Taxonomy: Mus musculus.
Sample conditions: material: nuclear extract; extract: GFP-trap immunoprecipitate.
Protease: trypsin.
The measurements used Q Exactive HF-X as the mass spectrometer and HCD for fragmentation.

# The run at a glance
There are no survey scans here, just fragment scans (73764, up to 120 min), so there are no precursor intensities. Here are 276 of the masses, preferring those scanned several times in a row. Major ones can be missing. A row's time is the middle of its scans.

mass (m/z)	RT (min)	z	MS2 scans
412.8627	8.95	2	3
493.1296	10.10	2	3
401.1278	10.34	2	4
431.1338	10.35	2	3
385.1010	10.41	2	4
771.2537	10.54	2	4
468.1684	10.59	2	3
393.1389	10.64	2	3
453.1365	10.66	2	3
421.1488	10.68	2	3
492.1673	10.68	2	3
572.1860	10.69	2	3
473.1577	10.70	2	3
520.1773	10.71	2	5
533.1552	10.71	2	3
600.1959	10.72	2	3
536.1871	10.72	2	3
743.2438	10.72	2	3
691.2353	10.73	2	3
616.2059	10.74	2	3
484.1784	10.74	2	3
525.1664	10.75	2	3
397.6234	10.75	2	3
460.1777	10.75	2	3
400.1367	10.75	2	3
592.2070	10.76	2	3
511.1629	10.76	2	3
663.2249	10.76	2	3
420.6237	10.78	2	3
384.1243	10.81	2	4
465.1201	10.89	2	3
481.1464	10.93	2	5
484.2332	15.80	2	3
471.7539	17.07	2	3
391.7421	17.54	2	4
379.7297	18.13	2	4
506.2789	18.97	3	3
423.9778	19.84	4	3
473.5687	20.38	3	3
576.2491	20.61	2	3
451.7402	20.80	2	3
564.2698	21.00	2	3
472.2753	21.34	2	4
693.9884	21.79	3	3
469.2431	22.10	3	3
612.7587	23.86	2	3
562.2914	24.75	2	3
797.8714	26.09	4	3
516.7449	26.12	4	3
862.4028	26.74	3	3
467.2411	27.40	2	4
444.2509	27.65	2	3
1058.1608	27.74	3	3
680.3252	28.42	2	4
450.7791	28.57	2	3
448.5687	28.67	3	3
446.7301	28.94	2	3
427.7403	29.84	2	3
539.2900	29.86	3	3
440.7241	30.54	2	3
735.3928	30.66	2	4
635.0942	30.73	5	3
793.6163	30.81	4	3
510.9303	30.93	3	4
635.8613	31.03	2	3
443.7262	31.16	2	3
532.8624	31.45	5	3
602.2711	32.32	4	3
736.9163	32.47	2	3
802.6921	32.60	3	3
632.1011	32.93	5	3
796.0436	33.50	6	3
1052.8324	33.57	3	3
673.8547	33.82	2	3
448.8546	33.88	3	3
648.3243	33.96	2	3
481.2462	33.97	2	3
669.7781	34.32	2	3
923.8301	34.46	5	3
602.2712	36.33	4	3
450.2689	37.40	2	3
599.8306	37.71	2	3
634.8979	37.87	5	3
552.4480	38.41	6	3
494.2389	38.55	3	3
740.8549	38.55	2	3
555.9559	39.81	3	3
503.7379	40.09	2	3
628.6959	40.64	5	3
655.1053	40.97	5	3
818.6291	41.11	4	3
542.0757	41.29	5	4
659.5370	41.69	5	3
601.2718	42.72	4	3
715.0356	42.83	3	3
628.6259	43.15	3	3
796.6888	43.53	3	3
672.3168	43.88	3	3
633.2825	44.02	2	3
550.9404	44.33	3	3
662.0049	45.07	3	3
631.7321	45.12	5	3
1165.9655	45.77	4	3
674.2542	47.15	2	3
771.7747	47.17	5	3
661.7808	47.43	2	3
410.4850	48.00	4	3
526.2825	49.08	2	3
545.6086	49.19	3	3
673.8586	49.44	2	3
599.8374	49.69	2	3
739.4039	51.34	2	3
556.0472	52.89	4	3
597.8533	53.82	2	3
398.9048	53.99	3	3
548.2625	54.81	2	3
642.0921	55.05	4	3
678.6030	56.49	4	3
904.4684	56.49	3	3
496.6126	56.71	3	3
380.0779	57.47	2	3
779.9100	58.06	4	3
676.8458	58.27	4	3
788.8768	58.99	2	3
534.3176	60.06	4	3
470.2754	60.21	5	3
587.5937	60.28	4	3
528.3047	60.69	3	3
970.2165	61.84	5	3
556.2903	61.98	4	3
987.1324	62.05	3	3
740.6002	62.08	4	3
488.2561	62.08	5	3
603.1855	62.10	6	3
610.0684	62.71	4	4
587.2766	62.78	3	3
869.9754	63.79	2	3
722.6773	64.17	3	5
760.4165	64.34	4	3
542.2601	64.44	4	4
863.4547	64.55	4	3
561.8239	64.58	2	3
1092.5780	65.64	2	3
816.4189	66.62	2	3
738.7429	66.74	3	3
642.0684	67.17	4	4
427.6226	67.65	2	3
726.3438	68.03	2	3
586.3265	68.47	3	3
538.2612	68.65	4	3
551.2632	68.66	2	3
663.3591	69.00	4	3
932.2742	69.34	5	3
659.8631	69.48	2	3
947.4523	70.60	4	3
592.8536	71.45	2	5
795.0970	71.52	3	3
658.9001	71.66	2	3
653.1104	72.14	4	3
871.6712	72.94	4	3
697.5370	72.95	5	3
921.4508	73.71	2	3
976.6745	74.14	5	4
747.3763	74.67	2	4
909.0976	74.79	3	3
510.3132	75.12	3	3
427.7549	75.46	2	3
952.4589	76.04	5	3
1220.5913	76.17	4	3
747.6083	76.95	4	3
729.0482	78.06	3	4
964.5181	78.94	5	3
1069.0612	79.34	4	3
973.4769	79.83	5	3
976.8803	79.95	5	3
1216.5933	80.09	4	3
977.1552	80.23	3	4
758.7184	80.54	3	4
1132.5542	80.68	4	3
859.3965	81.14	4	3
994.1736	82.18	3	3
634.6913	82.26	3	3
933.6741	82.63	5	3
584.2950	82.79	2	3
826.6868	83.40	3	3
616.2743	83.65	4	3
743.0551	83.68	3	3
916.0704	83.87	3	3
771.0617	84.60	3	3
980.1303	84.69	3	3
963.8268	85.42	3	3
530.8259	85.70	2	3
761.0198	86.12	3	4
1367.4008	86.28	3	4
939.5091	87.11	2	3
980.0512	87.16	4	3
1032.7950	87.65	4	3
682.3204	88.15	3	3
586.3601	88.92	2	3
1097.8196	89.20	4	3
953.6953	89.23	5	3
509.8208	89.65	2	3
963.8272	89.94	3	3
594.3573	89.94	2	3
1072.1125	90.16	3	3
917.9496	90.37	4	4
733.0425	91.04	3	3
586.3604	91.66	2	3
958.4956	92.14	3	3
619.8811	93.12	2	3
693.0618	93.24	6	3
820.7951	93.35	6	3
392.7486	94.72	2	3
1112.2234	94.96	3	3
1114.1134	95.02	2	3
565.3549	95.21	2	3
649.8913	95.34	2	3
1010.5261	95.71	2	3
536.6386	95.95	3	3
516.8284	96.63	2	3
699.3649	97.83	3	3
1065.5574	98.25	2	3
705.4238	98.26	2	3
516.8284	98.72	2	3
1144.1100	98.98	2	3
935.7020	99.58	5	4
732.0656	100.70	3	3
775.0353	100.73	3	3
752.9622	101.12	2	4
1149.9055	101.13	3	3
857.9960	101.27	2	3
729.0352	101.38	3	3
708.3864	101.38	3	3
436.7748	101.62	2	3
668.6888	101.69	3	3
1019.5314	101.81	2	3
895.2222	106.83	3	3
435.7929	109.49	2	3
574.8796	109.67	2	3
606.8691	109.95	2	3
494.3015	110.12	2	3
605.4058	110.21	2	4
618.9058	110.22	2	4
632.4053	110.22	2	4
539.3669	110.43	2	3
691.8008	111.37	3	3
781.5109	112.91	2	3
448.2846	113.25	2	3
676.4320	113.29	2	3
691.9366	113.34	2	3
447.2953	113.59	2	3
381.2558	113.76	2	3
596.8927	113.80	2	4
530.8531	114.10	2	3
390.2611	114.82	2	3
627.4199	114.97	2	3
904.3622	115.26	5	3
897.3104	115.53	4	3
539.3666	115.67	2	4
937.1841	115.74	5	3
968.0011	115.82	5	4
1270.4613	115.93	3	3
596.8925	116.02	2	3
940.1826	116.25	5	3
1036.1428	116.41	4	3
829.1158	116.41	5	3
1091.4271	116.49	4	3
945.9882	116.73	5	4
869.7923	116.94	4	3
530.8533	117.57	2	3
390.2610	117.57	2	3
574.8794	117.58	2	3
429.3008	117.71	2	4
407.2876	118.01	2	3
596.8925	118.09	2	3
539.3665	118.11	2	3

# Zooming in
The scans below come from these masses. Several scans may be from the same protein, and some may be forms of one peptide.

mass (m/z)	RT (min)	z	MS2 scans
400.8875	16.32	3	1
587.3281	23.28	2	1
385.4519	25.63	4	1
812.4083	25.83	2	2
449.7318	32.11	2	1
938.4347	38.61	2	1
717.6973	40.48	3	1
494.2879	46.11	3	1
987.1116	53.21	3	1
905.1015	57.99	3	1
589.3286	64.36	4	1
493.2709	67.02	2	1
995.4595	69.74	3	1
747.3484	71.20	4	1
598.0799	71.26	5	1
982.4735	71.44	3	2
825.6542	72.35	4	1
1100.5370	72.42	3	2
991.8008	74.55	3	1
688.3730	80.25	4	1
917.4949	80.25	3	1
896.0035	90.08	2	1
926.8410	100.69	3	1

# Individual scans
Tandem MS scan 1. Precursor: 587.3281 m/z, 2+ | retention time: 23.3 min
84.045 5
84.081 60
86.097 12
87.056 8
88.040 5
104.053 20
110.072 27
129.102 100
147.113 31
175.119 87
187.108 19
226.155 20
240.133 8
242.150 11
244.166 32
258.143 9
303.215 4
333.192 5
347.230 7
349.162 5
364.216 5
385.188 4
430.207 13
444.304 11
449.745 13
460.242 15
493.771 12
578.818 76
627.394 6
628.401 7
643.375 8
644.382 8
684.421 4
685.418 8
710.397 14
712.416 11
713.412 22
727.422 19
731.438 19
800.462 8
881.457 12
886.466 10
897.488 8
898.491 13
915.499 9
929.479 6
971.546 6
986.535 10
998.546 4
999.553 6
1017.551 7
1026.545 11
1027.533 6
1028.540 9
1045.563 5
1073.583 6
Leading candidate: KFGNPGERLR
ID confidence: almost certain
Close rivals: none close
Identified fragments: y1 at 175.119, y3 at 444.304, y6 at 727.422, y6^2 at 364.216, y8 at 898.491, y8^2 at 449.745, y9 at 1045.563, b3 at 333.192, b8 at 886.466, b9 at 999.553, y6-NH3 at 710.397, y8-NH3 at 881.457, y9-H2O at 1027.533, y9-NH3 at 1028.540, b4-NH3 at 430.207, a9 at 971.546, parent-NH3^2 at 578.818, imm E-H2O at 84.045, imm K-NH3 at 84.081, imm L/I at 86.097, imm N at 87.056

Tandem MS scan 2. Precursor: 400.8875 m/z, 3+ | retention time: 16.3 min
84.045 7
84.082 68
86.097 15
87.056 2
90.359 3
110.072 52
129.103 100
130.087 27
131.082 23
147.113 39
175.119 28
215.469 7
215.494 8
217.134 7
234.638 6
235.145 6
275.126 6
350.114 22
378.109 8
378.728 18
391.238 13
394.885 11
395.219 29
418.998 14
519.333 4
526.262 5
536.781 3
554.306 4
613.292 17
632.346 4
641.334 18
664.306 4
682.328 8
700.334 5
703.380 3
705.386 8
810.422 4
Leading candidate: RTHTGEKPFK
ID confidence: almost certain
Close rivals: none close
Identified fragments: y1 at 147.113, y3 at 391.238, y4 at 519.333, y6 at 705.386, b3 at 395.219, b6 at 682.328, b7 at 810.422, y1-H2O at 129.103, y1-NH3 at 130.087, b6-H2O at 664.306, parent-H2O^3 at 394.885, imm E-H2O at 84.045, imm K-NH3 at 84.082, imm H at 110.072

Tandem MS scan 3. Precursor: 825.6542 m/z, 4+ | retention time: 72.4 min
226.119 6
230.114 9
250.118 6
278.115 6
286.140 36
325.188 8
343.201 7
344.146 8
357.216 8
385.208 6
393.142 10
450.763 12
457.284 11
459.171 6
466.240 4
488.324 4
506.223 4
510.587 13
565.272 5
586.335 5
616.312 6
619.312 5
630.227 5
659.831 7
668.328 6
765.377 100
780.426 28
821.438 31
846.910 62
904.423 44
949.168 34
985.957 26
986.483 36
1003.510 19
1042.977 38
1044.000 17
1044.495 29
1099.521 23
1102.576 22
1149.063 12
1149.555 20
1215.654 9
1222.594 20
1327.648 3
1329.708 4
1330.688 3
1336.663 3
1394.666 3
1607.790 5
Leading candidate: GLDVEDVKFVINYDYPNSSEDYVHRIGR
ID confidence: highly likely
Close rivals: none close
Identified fragments: y7^2 at 450.763, y10^2 at 616.312, y11^2 at 659.831, y13^2 at 765.377, y13^3 at 510.587, y14^2 at 846.910, y15^2 at 904.423, y16^2 at 985.957, y17^2 at 1042.977, y18^2 at 1099.521, y19^2 at 1149.063, y20^2 at 1222.594, b3 at 286.140, b4 at 385.208, b9 at 1003.510, b10 at 1102.576, b11 at 1215.654, b12 at 1329.708, b14 at 1607.790, y22-NH3^2 at 1327.648, b9-NH3 at 986.483, a4 at 357.216, NY-CO internal at 250.118, NY internal at 278.115, DVK internal at 343.201, DVE internal at 344.146, NYD internal at 393.142, DVED internal at 459.171, KFVI internal at 488.324, INYD internal at 506.223

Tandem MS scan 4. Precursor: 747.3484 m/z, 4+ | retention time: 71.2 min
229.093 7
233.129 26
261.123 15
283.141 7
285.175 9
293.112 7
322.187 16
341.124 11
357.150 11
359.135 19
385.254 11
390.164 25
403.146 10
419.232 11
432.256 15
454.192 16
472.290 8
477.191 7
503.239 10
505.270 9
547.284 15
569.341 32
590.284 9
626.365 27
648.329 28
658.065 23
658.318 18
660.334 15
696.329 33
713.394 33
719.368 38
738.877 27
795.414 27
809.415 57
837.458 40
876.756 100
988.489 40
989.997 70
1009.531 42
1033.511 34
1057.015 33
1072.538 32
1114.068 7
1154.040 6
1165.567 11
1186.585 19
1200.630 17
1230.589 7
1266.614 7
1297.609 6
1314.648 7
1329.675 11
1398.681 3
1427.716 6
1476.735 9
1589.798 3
Leading candidate: DGWPAMCIHGDKSQPERDWVLNEFR
ID confidence: highly likely
Close rivals: none close
Identified fragments: y2 at 322.187, y4^2 at 283.141, y16^2 at 988.489, y17^2 at 1057.015, y20^2 at 1230.589, y22^2 at 1314.648, y22^3 at 876.756, b3 at 359.135, y23-H2O^2 at 1398.681, b3-H2O at 341.124, PAMC internal at 403.146
Likely interfering peptide: KNPPSGDLLSPYELFEKANSSSGPSPLR (4+, m/z 747.63): y4 at 472.290, y5 at 569.341, y6 at 626.365, b7 at 696.329, y7 at 713.394, b8 at 809.415, b10 at 1009.531, y11 at 1072.538, y12 at 1200.630, y13 at 1329.675

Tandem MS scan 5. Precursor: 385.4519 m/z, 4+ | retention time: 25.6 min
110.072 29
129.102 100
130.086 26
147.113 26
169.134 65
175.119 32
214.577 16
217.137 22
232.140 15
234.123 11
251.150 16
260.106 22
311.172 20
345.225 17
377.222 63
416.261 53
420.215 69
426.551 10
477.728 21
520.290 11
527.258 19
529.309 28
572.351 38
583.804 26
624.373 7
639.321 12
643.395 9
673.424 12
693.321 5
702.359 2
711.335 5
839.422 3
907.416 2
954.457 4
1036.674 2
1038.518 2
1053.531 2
Leading candidate: LMQLVDHRGGGGGGGK
ID confidence: highly likely
Close rivals: none close
Identified fragments: y1 at 147.113, y9 at 702.359, y10 at 839.422, y10^2 at 420.215, y11 at 954.457, y11^2 at 477.728, y12 at 1053.531, y12^2 at 527.258, y13^2 at 583.804, y1-H2O at 129.102, y1-NH3 at 130.086, y14-NH3^2 at 639.321, a2 at 217.137, imm H at 110.072

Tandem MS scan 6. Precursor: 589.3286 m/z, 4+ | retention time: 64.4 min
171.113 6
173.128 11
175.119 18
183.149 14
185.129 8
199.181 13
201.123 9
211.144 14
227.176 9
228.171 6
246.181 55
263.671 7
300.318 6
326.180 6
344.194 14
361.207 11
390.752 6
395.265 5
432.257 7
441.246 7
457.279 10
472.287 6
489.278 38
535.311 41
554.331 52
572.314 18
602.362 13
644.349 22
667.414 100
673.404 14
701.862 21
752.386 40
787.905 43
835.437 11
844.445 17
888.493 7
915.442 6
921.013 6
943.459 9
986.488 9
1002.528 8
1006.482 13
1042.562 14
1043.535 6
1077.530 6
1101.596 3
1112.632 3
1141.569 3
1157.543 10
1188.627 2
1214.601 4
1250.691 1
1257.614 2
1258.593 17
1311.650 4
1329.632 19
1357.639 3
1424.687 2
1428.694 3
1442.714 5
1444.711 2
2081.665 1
Leading candidate: SGKAPILIATDVASRGLDVEDVK
ID confidence: almost certain
Close rivals: none close
Identified fragments: y2 at 246.181, y3 at 361.207, y11 at 1188.627, y12^2 at 644.349, y13^2 at 701.862, y14^2 at 752.386, y15^2 at 787.905, y16^2 at 844.445, b4 at 344.194, b5 at 441.246, b6 at 554.331, b7 at 667.414, b8^2 at 390.752, y2-H2O at 228.171, y16-H2O^2 at 835.437, b4-H2O at 326.180, VA internal at 171.113, PI-CO internal at 183.149, IA internal at 185.129, IL-CO internal at 199.181, PI internal at 211.144, IL internal at 227.176, APIL internal at 395.265

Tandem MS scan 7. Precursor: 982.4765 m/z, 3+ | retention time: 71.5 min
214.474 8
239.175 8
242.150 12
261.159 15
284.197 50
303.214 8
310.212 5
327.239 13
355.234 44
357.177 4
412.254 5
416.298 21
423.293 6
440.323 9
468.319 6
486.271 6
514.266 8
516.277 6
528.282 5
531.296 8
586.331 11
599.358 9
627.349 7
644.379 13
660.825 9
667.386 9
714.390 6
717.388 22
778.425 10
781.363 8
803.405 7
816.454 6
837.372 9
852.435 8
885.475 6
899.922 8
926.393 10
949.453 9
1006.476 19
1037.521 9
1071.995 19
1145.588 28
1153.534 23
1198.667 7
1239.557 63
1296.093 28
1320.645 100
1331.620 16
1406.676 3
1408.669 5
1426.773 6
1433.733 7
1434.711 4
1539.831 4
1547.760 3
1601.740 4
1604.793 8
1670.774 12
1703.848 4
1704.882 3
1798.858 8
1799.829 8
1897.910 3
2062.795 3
Leading candidate: no peptide assigned

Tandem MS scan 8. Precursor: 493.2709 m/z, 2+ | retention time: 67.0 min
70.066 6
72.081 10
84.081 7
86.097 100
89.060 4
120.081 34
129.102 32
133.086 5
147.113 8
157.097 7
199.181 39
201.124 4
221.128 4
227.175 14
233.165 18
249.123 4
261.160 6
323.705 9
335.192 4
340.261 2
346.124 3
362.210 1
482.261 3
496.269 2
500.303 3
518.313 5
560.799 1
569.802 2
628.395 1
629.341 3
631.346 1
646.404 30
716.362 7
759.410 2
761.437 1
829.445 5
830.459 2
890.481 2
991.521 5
Leading candidate: GVLSFFSTK
ID confidence: almost certain
Close rivals: none close
Identified fragments: y1 at 147.113, y3 at 335.192, y4 at 482.261, y6 at 716.362, y7 at 829.445, b2 at 157.097, a2 at 129.102, LS internal at 201.124, imm V at 72.081, imm K-NH3 at 84.081, imm L/I at 86.097, imm F at 120.081

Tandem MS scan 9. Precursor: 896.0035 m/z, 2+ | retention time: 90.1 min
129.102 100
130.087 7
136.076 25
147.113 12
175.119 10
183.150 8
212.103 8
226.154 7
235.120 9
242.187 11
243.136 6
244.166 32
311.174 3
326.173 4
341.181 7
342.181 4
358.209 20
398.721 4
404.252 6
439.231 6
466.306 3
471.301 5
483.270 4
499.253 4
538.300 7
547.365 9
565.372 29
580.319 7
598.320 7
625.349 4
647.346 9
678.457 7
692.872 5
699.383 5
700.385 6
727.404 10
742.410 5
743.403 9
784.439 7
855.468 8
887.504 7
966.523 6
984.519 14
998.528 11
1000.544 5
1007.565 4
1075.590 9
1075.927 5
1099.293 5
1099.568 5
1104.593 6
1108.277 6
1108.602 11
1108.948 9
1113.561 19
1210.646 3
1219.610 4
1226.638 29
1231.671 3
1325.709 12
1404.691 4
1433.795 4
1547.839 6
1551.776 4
Leading candidate: (pyro)-ELIKVLEEANQAINPK
ID confidence: about even
Close rivals: none close
Identified fragments: y1 at 147.113, y2 at 244.166, y3 at 358.209, y4 at 471.301, y7 at 784.439, y8 at 855.468, y9 at 984.519, y10 at 1113.561, y11 at 1226.638, y12 at 1325.709, y13^2 at 727.404, b4 at 466.306, b5 at 565.372, b6 at 678.457, b9 at 1007.565, b11^2 at 625.349, b13 at 1433.795, b14 at 1547.839, y1-H2O at 129.102, y1-NH3 at 130.087, y2-H2O at 226.154, y3-NH3 at 341.181, b5-H2O at 547.365, b10-NH3 at 1104.593, b11-H2O at 1231.671, parent-NH3^2 at 887.504, NP internal at 212.103, IK internal at 242.187, LE internal at 243.136

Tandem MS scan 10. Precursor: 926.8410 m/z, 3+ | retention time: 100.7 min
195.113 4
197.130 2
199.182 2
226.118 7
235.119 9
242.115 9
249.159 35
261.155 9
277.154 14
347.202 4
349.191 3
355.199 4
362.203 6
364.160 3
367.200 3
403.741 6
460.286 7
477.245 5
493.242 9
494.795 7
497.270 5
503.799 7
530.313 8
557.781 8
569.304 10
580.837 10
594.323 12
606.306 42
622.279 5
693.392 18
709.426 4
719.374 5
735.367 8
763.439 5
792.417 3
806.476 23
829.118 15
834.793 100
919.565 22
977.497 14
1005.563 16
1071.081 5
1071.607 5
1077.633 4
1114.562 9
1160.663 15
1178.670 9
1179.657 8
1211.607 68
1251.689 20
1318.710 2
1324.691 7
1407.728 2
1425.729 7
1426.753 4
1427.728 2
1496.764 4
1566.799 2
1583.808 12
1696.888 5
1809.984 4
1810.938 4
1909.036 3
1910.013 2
Leading candidate: YLPPATQVVLISATLPHEILEMTNK
ID confidence: almost certain
Close rivals: none close
Identified fragments: y2 at 261.155, y3 at 362.203, y4 at 493.242, y5 at 622.279, y6 at 735.367, y8 at 977.497, y9 at 1114.562, y9^2 at 557.781, y10 at 1211.607, y10^2 at 606.306, y11 at 1324.691, y12 at 1425.729, y13 at 1496.764, y14 at 1583.808, y14^2 at 792.417, y15 at 1696.888, y16 at 1809.984, y17 at 1909.036, y23^2 at 1251.689, y23^3 at 834.793, b2 at 277.154, y12-H2O at 1407.728, y14-NH3 at 1566.799, b11-NH3 at 1178.670, a2 at 249.159, PP internal at 195.113, PH internal at 235.119, PHE internal at 364.160, LPHE internal at 477.245, PATQV internal at 497.270, PPATQV internal at 594.323, PHEILE internal at 719.374

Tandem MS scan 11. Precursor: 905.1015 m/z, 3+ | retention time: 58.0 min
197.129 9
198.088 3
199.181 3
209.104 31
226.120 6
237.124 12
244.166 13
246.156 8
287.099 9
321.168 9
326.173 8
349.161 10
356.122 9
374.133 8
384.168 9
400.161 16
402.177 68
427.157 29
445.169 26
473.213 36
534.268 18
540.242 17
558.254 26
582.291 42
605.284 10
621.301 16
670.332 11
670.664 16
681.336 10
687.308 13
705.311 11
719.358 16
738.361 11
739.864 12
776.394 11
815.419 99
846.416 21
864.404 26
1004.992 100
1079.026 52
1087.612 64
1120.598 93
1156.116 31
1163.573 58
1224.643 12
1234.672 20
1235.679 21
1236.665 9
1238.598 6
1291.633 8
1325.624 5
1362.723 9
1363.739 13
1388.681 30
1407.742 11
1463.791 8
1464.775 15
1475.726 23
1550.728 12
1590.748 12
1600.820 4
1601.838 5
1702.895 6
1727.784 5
Leading candidate: DGGGSALFPALHDSPGAPGGHPLNGQMR
ID confidence: highly likely
Close rivals: none close
Identified fragments: y5 at 605.284, y7 at 815.419, y11 at 1163.573, y11^2 at 582.291, y13 at 1291.633, y14 at 1388.681, y15 at 1475.726, y15^2 at 738.361, y16 at 1590.748, y17^2 at 864.404, y20^2 at 1004.992, b4 at 287.099, b5 at 374.133, b6 at 445.169, b7 at 558.254, b14 at 1325.624, b17 at 1550.728, b5-H2O at 356.122, b6-H2O at 427.157, b7-H2O at 540.242, b8-H2O at 687.308, PGA internal at 226.120, PGGH internal at 349.161, PALHD internal at 534.268, PALHDS internal at 621.301

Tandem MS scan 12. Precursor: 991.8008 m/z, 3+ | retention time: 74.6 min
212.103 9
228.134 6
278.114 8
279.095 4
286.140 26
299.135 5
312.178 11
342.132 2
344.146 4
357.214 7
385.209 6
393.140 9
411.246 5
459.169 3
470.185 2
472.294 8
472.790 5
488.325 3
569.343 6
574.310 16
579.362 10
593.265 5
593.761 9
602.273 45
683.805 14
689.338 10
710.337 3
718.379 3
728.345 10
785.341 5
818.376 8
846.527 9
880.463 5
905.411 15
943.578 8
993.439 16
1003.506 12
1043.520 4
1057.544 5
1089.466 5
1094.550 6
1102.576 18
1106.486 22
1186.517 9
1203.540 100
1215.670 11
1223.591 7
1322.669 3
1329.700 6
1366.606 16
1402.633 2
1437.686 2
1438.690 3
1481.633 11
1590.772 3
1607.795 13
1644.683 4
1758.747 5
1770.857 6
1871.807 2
Compared with scan 3, the neutral mass is about 326.21 Da lighter. Shared peaks include that scan's b3, b4, b9, b10, b11, b12 and b14. Moved by the same mass, divided by the ion's charge: scan 3's y13^2 to 602.273 (y10^2 here), y14^2 to 683.805 (y11^2 here).
Leading candidate: GLDVEDVKFVINYDYPNSSEDYVHR
ID confidence: almost certain
Close rivals: none close
Identified fragments: y2 at 312.178, y3 at 411.246, y4 at 574.310, y5 at 689.338, y6 at 818.376, y7 at 905.411, y9 at 1106.486, y10 at 1203.540, y10^2 at 602.273, y11 at 1366.606, y11^2 at 683.805, y12 at 1481.633, y13 at 1644.683, y14 at 1758.747, y15 at 1871.807, b3 at 286.140, b4 at 385.209, b7 at 728.345, b9 at 1003.506, b10 at 1102.576, b11 at 1215.670, b12 at 1329.700, b14 at 1607.795, b15 at 1770.857, y9-NH3 at 1089.466, y10-NH3 at 1186.517, y10-H2O^2 at 593.265, y10-NH3^2 at 593.761, b7-H2O at 710.337, b14-NH3 at 1590.772, a4 at 357.214, PN internal at 212.103, IN internal at 228.134, NY internal at 278.114, YD internal at 279.095, PNS internal at 299.135, DVE internal at 344.146, NYD internal at 393.140, DVED internal at 459.169, KFVI internal at 488.325

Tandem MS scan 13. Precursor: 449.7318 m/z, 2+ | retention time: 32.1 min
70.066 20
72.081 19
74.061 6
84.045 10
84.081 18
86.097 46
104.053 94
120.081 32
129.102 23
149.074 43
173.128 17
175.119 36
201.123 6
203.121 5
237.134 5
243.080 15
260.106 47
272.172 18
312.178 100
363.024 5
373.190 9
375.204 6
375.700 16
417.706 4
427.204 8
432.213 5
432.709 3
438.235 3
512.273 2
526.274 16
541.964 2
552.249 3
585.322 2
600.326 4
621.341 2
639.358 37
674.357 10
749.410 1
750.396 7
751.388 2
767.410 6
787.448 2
Leading candidate: MQLVDHR
ID confidence: almost certain
Close rivals: none close
Identified fragments: y1 at 175.119, y2 at 312.178, y3 at 427.204, y4 at 526.274, y5 at 639.358, y6 at 767.410, b2 at 260.106, b3 at 373.190, y5-H2O at 621.341, y6-H2O at 749.410, y6-NH3 at 750.396, y6-H2O^2 at 375.204, y6-NH3^2 at 375.700, b2-NH3 at 243.080, imm V at 72.081, imm Q-NH3 at 84.045, imm L/I at 86.097, imm M at 104.053

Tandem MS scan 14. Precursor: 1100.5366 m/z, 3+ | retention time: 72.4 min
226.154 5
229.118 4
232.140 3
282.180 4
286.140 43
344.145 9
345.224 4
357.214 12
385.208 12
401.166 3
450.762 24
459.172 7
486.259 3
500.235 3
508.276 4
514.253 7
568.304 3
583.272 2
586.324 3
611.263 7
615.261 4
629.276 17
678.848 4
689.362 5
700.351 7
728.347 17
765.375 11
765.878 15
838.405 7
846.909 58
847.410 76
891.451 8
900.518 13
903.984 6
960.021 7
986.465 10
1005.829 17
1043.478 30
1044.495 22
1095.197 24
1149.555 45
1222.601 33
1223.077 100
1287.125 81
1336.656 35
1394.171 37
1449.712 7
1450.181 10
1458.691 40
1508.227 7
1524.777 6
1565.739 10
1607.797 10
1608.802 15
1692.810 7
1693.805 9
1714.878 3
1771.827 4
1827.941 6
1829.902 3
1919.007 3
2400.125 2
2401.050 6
The same neutral mass as scan 3, in a different charge state and at about the same time. The peaks in common include that scan's b3, b4, b14, y7^2, y13^2 and y14^2.
Leading candidate: GLDVEDVKFVINYDYPNSSEDYVHRIGR
ID confidence: highly likely
Close rivals: none close
Identified fragments: y2 at 232.140, y3 at 345.224, y7 at 900.518, y7^2 at 450.762, y8^2 at 508.276, y13^2 at 765.375, y14 at 1692.810, y14^2 at 846.909, b3 at 286.140, b4 at 385.208, b5 at 514.253, b6 at 629.276, b7 at 728.347, b14 at 1607.797, b6-H2O at 611.263, a4 at 357.214, a5 at 486.259, a7 at 700.351, DVE internal at 344.145, DVED internal at 459.172, y13^2 iso1 at 765.878, y14^2 iso1 at 847.410, b14 iso1 at 1608.802, y14 iso1 at 1693.805

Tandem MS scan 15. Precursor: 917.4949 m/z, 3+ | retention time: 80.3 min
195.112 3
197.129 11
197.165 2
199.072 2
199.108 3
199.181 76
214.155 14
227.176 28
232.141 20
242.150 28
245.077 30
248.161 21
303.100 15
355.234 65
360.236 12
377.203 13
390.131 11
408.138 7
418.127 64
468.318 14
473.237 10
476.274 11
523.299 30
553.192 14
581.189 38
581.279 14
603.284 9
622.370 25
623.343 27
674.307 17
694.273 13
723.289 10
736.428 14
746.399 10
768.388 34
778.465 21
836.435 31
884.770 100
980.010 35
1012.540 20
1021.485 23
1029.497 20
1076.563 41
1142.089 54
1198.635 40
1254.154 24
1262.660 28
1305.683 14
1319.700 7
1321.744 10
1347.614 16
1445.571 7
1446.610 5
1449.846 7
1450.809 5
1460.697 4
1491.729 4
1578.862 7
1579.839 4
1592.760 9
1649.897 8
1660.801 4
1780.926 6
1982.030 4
Leading candidate: LIQLMEEIMAEKENKTIIFVETK
ID confidence: almost certain
Close rivals: none close
Identified fragments: y2 at 248.161, y3 at 377.203, y4 at 476.274, y5 at 623.343, y6 at 736.428, y11 at 1321.744, y12 at 1449.846, y13 at 1578.862, y14 at 1649.897, y15 at 1780.926, y18^2 at 1076.563, y19^2 at 1142.089, y20^2 at 1198.635, y21^2 at 1262.660, b2 at 227.176, b3 at 355.234, b4 at 468.318, y21-NH3^2 at 1254.154, a2 at 199.181, MEE internal at 390.131, ENKT internal at 473.237

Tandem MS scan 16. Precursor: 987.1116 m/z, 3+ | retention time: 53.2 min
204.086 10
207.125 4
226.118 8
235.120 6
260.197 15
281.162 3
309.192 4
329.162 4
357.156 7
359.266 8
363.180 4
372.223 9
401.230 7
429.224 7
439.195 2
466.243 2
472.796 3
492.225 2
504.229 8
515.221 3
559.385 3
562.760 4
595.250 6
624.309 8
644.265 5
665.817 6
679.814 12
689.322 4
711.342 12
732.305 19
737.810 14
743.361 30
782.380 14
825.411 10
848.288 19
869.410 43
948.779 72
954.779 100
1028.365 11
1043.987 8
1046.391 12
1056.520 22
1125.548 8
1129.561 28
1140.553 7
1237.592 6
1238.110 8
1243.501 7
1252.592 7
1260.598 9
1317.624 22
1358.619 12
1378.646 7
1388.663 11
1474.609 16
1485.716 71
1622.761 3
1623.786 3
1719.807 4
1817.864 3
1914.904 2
Leading candidate: SGSSS(ph)PQHPTPPPHPAGMFISASGTYAGR
ID confidence: about even
Close rivals: S(ph)GSSSPQHPTPPPHPAGMFISASGTYAGR (less likely); SGS(ph)SSPQHPTPPPHPAGMFISASGTYAGR (less likely); SGSS(ph)SPQHPTPPPHPAGMFISASGTYAGR (less likely)
Localization is not certain.
Identified fragments, assuming the first: y4 at 466.243, y6 at 624.309, y7 at 711.342, y8 at 782.380, y9 at 869.410, y11 at 1129.561, y12 at 1260.598, y13 at 1317.624, y14 at 1388.663, y15 at 1485.716, y15^2 at 743.361, y16 at 1622.761, y17 at 1719.807, y21^2 at 1056.520, y24^2 at 1237.592, b8 at 848.288, b10 at 1046.391, b14 at 1474.609, b14^2 at 737.810, HP-CO internal at 207.125, PQ internal at 226.118, HP internal at 235.120, PAGM internal at 357.156, PQH internal at 363.180, PPPH internal at 429.224, PAGMF internal at 504.229

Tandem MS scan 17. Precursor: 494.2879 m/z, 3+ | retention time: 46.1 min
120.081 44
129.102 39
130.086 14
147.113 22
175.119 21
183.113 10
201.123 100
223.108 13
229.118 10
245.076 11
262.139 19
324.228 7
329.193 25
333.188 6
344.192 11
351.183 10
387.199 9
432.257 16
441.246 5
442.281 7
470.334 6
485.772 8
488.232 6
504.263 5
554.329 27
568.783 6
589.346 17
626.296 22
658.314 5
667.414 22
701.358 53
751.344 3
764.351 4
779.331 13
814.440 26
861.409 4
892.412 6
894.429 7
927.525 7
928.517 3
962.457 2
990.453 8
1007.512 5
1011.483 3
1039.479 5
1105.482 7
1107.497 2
Against scan 6, this peptide measures about 873.44 Da lighter. Recurring here: that scan's b4, b5, b6 and b7. Moved by the same mass, divided by the ion's charge: scan 6's y15^2 to 351.183 (y7^2 here).
Leading candidate: SGKAPILIATD(-h2o)VASR
ID confidence: about even
Close rivals: SGKAPILIAT(-h2o)DVASR (less likely)
Localization is not certain.
Identified fragments, assuming the first: y1 at 175.119, y3 at 333.188, y4 at 432.257, y7 at 701.358, y7^2 at 351.183, y8 at 814.440, y9 at 927.525, b4 at 344.192, b5 at 441.246, b6 at 554.329, b7 at 667.414, PIL internal at 324.228

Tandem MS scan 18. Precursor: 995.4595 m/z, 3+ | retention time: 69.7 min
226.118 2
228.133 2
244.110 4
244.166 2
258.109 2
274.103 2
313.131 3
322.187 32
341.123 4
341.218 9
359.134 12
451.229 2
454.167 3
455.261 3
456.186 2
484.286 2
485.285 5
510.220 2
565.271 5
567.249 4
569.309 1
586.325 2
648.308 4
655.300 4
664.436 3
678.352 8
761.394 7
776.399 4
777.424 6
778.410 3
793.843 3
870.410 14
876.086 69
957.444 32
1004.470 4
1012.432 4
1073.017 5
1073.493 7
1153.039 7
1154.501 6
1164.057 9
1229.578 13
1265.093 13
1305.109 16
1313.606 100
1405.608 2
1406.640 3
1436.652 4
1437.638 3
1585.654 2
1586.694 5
Leading candidate: DGWPAM(ox)CIHGDKSQPE(-h2o)RDWVLNEFR
ID confidence: less likely
Close rivals: DGWPAM(ox)CIHGD(-h2o)KSQPERDWVLNEFR (less likely); DGWPAM(ox)CIHGDKS(-h2o)QPERDWVLNEFR (less likely); DGWPAM(ox)CIHGDKSQPERD(-h2o)WVLNEFR (less likely)
Localization is not certain.
Identified fragments, assuming the first: y2 at 322.187, y3 at 451.229, y3^2 at 226.118, y4 at 565.271, y5 at 678.352, y6 at 777.424, y20^2 at 1229.578, y21^2 at 1265.093, y22^2 at 1313.606, y23^2 at 1406.640, b3 at 359.134, b4 at 456.186, b24^2 at 1405.608, y22-NH3^2 at 1305.109, b3-H2O at 341.123, LN internal at 228.133

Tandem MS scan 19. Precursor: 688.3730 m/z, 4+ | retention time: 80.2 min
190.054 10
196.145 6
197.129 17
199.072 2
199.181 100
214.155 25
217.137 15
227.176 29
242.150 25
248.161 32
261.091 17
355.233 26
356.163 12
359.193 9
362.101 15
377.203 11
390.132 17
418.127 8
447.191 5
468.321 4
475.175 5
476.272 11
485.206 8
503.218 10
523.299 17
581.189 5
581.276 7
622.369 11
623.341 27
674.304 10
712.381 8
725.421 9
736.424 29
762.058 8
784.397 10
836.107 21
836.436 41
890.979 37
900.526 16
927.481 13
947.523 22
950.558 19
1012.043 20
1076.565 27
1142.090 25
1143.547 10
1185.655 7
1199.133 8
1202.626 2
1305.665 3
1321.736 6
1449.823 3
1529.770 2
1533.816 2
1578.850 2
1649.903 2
Same neutral mass as scan 15, in a different charge state and at about the same time. The peaks in common include scan 15's y4, y5, y6, y11, y12, y14, y18^2 and y19^2.
Leading candidate: LIQLMEEIMAEKENKTIIFVETK
ID confidence: almost certain
Close rivals: none close
Identified fragments: y2 at 248.161, y3 at 377.203, y4 at 476.272, y5 at 623.341, y6 at 736.424, y8 at 950.558, y11 at 1321.736, y12 at 1449.823, y12^2 at 725.421, y14 at 1649.903, y15^2 at 890.979, y16^2 at 947.523, y17^2 at 1012.043, y18^2 at 1076.565, y19^2 at 1142.090, b2 at 227.176, b3 at 355.233, b4 at 468.321, y3-H2O at 359.193, a2 at 199.181, IQ-CO internal at 214.155, IQ internal at 242.150, ME internal at 261.091, MEE internal at 390.132, LMEE internal at 503.218

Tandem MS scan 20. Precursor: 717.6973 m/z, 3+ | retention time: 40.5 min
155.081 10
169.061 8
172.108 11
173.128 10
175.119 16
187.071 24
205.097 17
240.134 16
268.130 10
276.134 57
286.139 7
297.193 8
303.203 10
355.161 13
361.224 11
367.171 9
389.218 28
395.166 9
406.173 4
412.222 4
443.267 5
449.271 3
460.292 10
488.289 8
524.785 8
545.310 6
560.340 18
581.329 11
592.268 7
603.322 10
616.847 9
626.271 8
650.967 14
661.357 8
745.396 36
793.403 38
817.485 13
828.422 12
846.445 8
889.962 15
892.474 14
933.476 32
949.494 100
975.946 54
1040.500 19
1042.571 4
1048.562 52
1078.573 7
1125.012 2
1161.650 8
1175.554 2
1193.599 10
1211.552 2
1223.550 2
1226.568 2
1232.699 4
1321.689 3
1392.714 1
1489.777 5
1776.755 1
Leading candidate: EGVSSTTPAKDSSSSGLGSIGVK
ID confidence: almost certain
Close rivals: none close
Identified fragments: y3 at 303.203, y6 at 560.340, y9 at 817.485, y12 at 1078.573, y13 at 1193.599, y14 at 1321.689, y14^2 at 661.357, y16 at 1489.777, y16^2 at 745.396, y18^2 at 846.445, y19^2 at 889.962, y20^2 at 933.476, b2 at 187.071, b3 at 286.139, b2-H2O at 169.061, b3-H2O at 268.130, b4-H2O at 355.161, PAK internal at 297.193, PAKD internal at 412.222

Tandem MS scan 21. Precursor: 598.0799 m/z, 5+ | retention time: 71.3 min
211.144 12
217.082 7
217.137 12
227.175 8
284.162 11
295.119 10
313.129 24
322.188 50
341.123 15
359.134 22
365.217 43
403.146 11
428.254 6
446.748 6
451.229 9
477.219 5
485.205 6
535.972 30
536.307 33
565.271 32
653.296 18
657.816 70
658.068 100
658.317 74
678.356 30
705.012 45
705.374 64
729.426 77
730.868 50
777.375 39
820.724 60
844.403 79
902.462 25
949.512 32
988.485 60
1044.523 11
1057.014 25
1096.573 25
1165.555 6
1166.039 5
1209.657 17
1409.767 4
Same neutral mass as scan 4, in a different charge state and at about the same time. The peaks in common include that scan's b3, y2, y16^2 and y17^2.
Leading candidate: DGWPAMCIHGDKSQPERDWVLNEFR
ID confidence: highly likely
Close rivals: none close
Identified fragments: y2 at 322.188, y3 at 451.229, y4 at 565.271, y5 at 678.356, y11^2 at 730.868, y14^2 at 902.462, y16^2 at 988.485, y17^2 at 1057.014, y17^3 at 705.012, y20^3 at 820.724, y21^3 at 844.403, b3 at 359.134, b3-H2O at 341.123, PAMC internal at 403.146

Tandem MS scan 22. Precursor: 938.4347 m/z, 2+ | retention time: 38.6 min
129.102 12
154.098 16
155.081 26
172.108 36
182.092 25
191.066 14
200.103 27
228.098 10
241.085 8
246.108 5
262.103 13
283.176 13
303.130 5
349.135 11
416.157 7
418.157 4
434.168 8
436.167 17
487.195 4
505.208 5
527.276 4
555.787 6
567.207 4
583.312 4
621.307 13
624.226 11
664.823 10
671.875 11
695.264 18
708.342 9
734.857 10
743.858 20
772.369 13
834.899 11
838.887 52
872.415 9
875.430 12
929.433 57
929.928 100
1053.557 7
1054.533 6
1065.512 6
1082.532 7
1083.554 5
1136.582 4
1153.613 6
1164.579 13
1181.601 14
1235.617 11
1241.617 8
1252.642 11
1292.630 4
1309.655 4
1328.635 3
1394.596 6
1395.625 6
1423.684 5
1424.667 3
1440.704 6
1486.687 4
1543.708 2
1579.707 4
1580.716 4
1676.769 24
Leading candidate: unknown

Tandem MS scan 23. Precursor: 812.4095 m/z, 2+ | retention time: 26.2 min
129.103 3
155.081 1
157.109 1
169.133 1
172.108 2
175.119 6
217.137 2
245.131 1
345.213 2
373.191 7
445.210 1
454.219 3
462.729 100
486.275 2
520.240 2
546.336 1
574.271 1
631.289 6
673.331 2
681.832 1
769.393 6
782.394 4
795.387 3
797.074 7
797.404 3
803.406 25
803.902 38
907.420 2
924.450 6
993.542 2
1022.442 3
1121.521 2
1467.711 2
Leading candidate: LMQLVDHRGGGGGGGGR
ID confidence: almost certain
Close rivals: none close
Identified fragments: y1 at 175.119, y8 at 574.271, y9 at 631.289, y11 at 924.450, y11^2 at 462.729, y12^2 at 520.240, b2 at 245.131, b3 at 373.191, b4 at 486.275, b8 at 993.542, y1-H2O at 157.109, y11-NH3 at 907.420, y11-NH3^2 at 454.219, y12-NH3 at 1022.442, y13-NH3 at 1121.521, y15-NH3^2 at 681.832, a2 at 217.137, parent-H2O^2 at 803.406, parent-NH3^2 at 803.902

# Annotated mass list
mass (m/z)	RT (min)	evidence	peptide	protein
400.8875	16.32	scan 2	RTHTGEKPFK	Zic5 (or a close relative)
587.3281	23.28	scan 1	KFGNPGERLR	Ddx17
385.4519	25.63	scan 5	LMQLVDHRGGGGGGGK	a variant or close relative of Ddx17
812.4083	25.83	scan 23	LMQLVDHRGGGGGGGGR	Ddx17
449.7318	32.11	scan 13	MQLVDHR	Ddx17
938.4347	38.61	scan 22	unknown	-
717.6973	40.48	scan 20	EGVSSTTPAKDSSSSGLGSIGVK	Scaf1
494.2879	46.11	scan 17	SGKAPILIATD(-h2o)VASR (site uncertain)	Ddx17
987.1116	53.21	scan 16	SGSSS(ph)PQHPTPPPHPAGMFISASGTYAGR (site uncertain)	Zic5
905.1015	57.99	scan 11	DGGGSALFPALHDSPGAPGGHPLNGQMR	Zic5
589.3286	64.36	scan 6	SGKAPILIATDVASRGLDVEDVK	Ddx17
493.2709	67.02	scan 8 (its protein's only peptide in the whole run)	GVLSFFSTK	Poli (rests on one peptide)
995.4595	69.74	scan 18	DGWPAM(ox)CIHGDKSQPE(-h2o)RDWVLNEFR (only a guess)	Ddx17, if the peptide is right
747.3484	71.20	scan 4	DGWPAMCIHGDKSQPERDWVLNEFR	Ddx17
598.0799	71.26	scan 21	DGWPAMCIHGDKSQPERDWVLNEFR	Ddx17
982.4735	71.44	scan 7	unknown	-
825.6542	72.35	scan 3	GLDVEDVKFVINYDYPNSSEDYVHRIGR	Ddx17
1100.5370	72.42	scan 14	GLDVEDVKFVINYDYPNSSEDYVHRIGR	Ddx17
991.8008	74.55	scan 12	GLDVEDVKFVINYDYPNSSEDYVHR	Ddx17
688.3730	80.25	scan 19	LIQLMEEIMAEKENKTIIFVETK	Ddx17
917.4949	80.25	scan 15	LIQLMEEIMAEKENKTIIFVETK	Ddx17
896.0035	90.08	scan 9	(pyro)-ELIKVLEEANQAINPK (uncertain)	Ddx17, if the peptide is right
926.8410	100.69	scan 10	YLPPATQVVLISATLPHEILEMTNK	Eif4a3

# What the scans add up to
- Scans 1, 3, 4, 5, 6, 12, 13, 14, 15, 17, 19, 21 and 23: 10 peptides of Probable ATP-dependent RNA helicase DDX17 (Ddx17, Q501J6) or of its close relatives. Scans 9 and 18 may belong here too.
- Scans 2, 11 and 16: 3 peptides of Zinc finger protein ZIC 5 (Zic5, Q7TQ40). These scans cover residues 200-256 and 472-481 of its 622 residues. 1 of the peptides could also come from a close relative.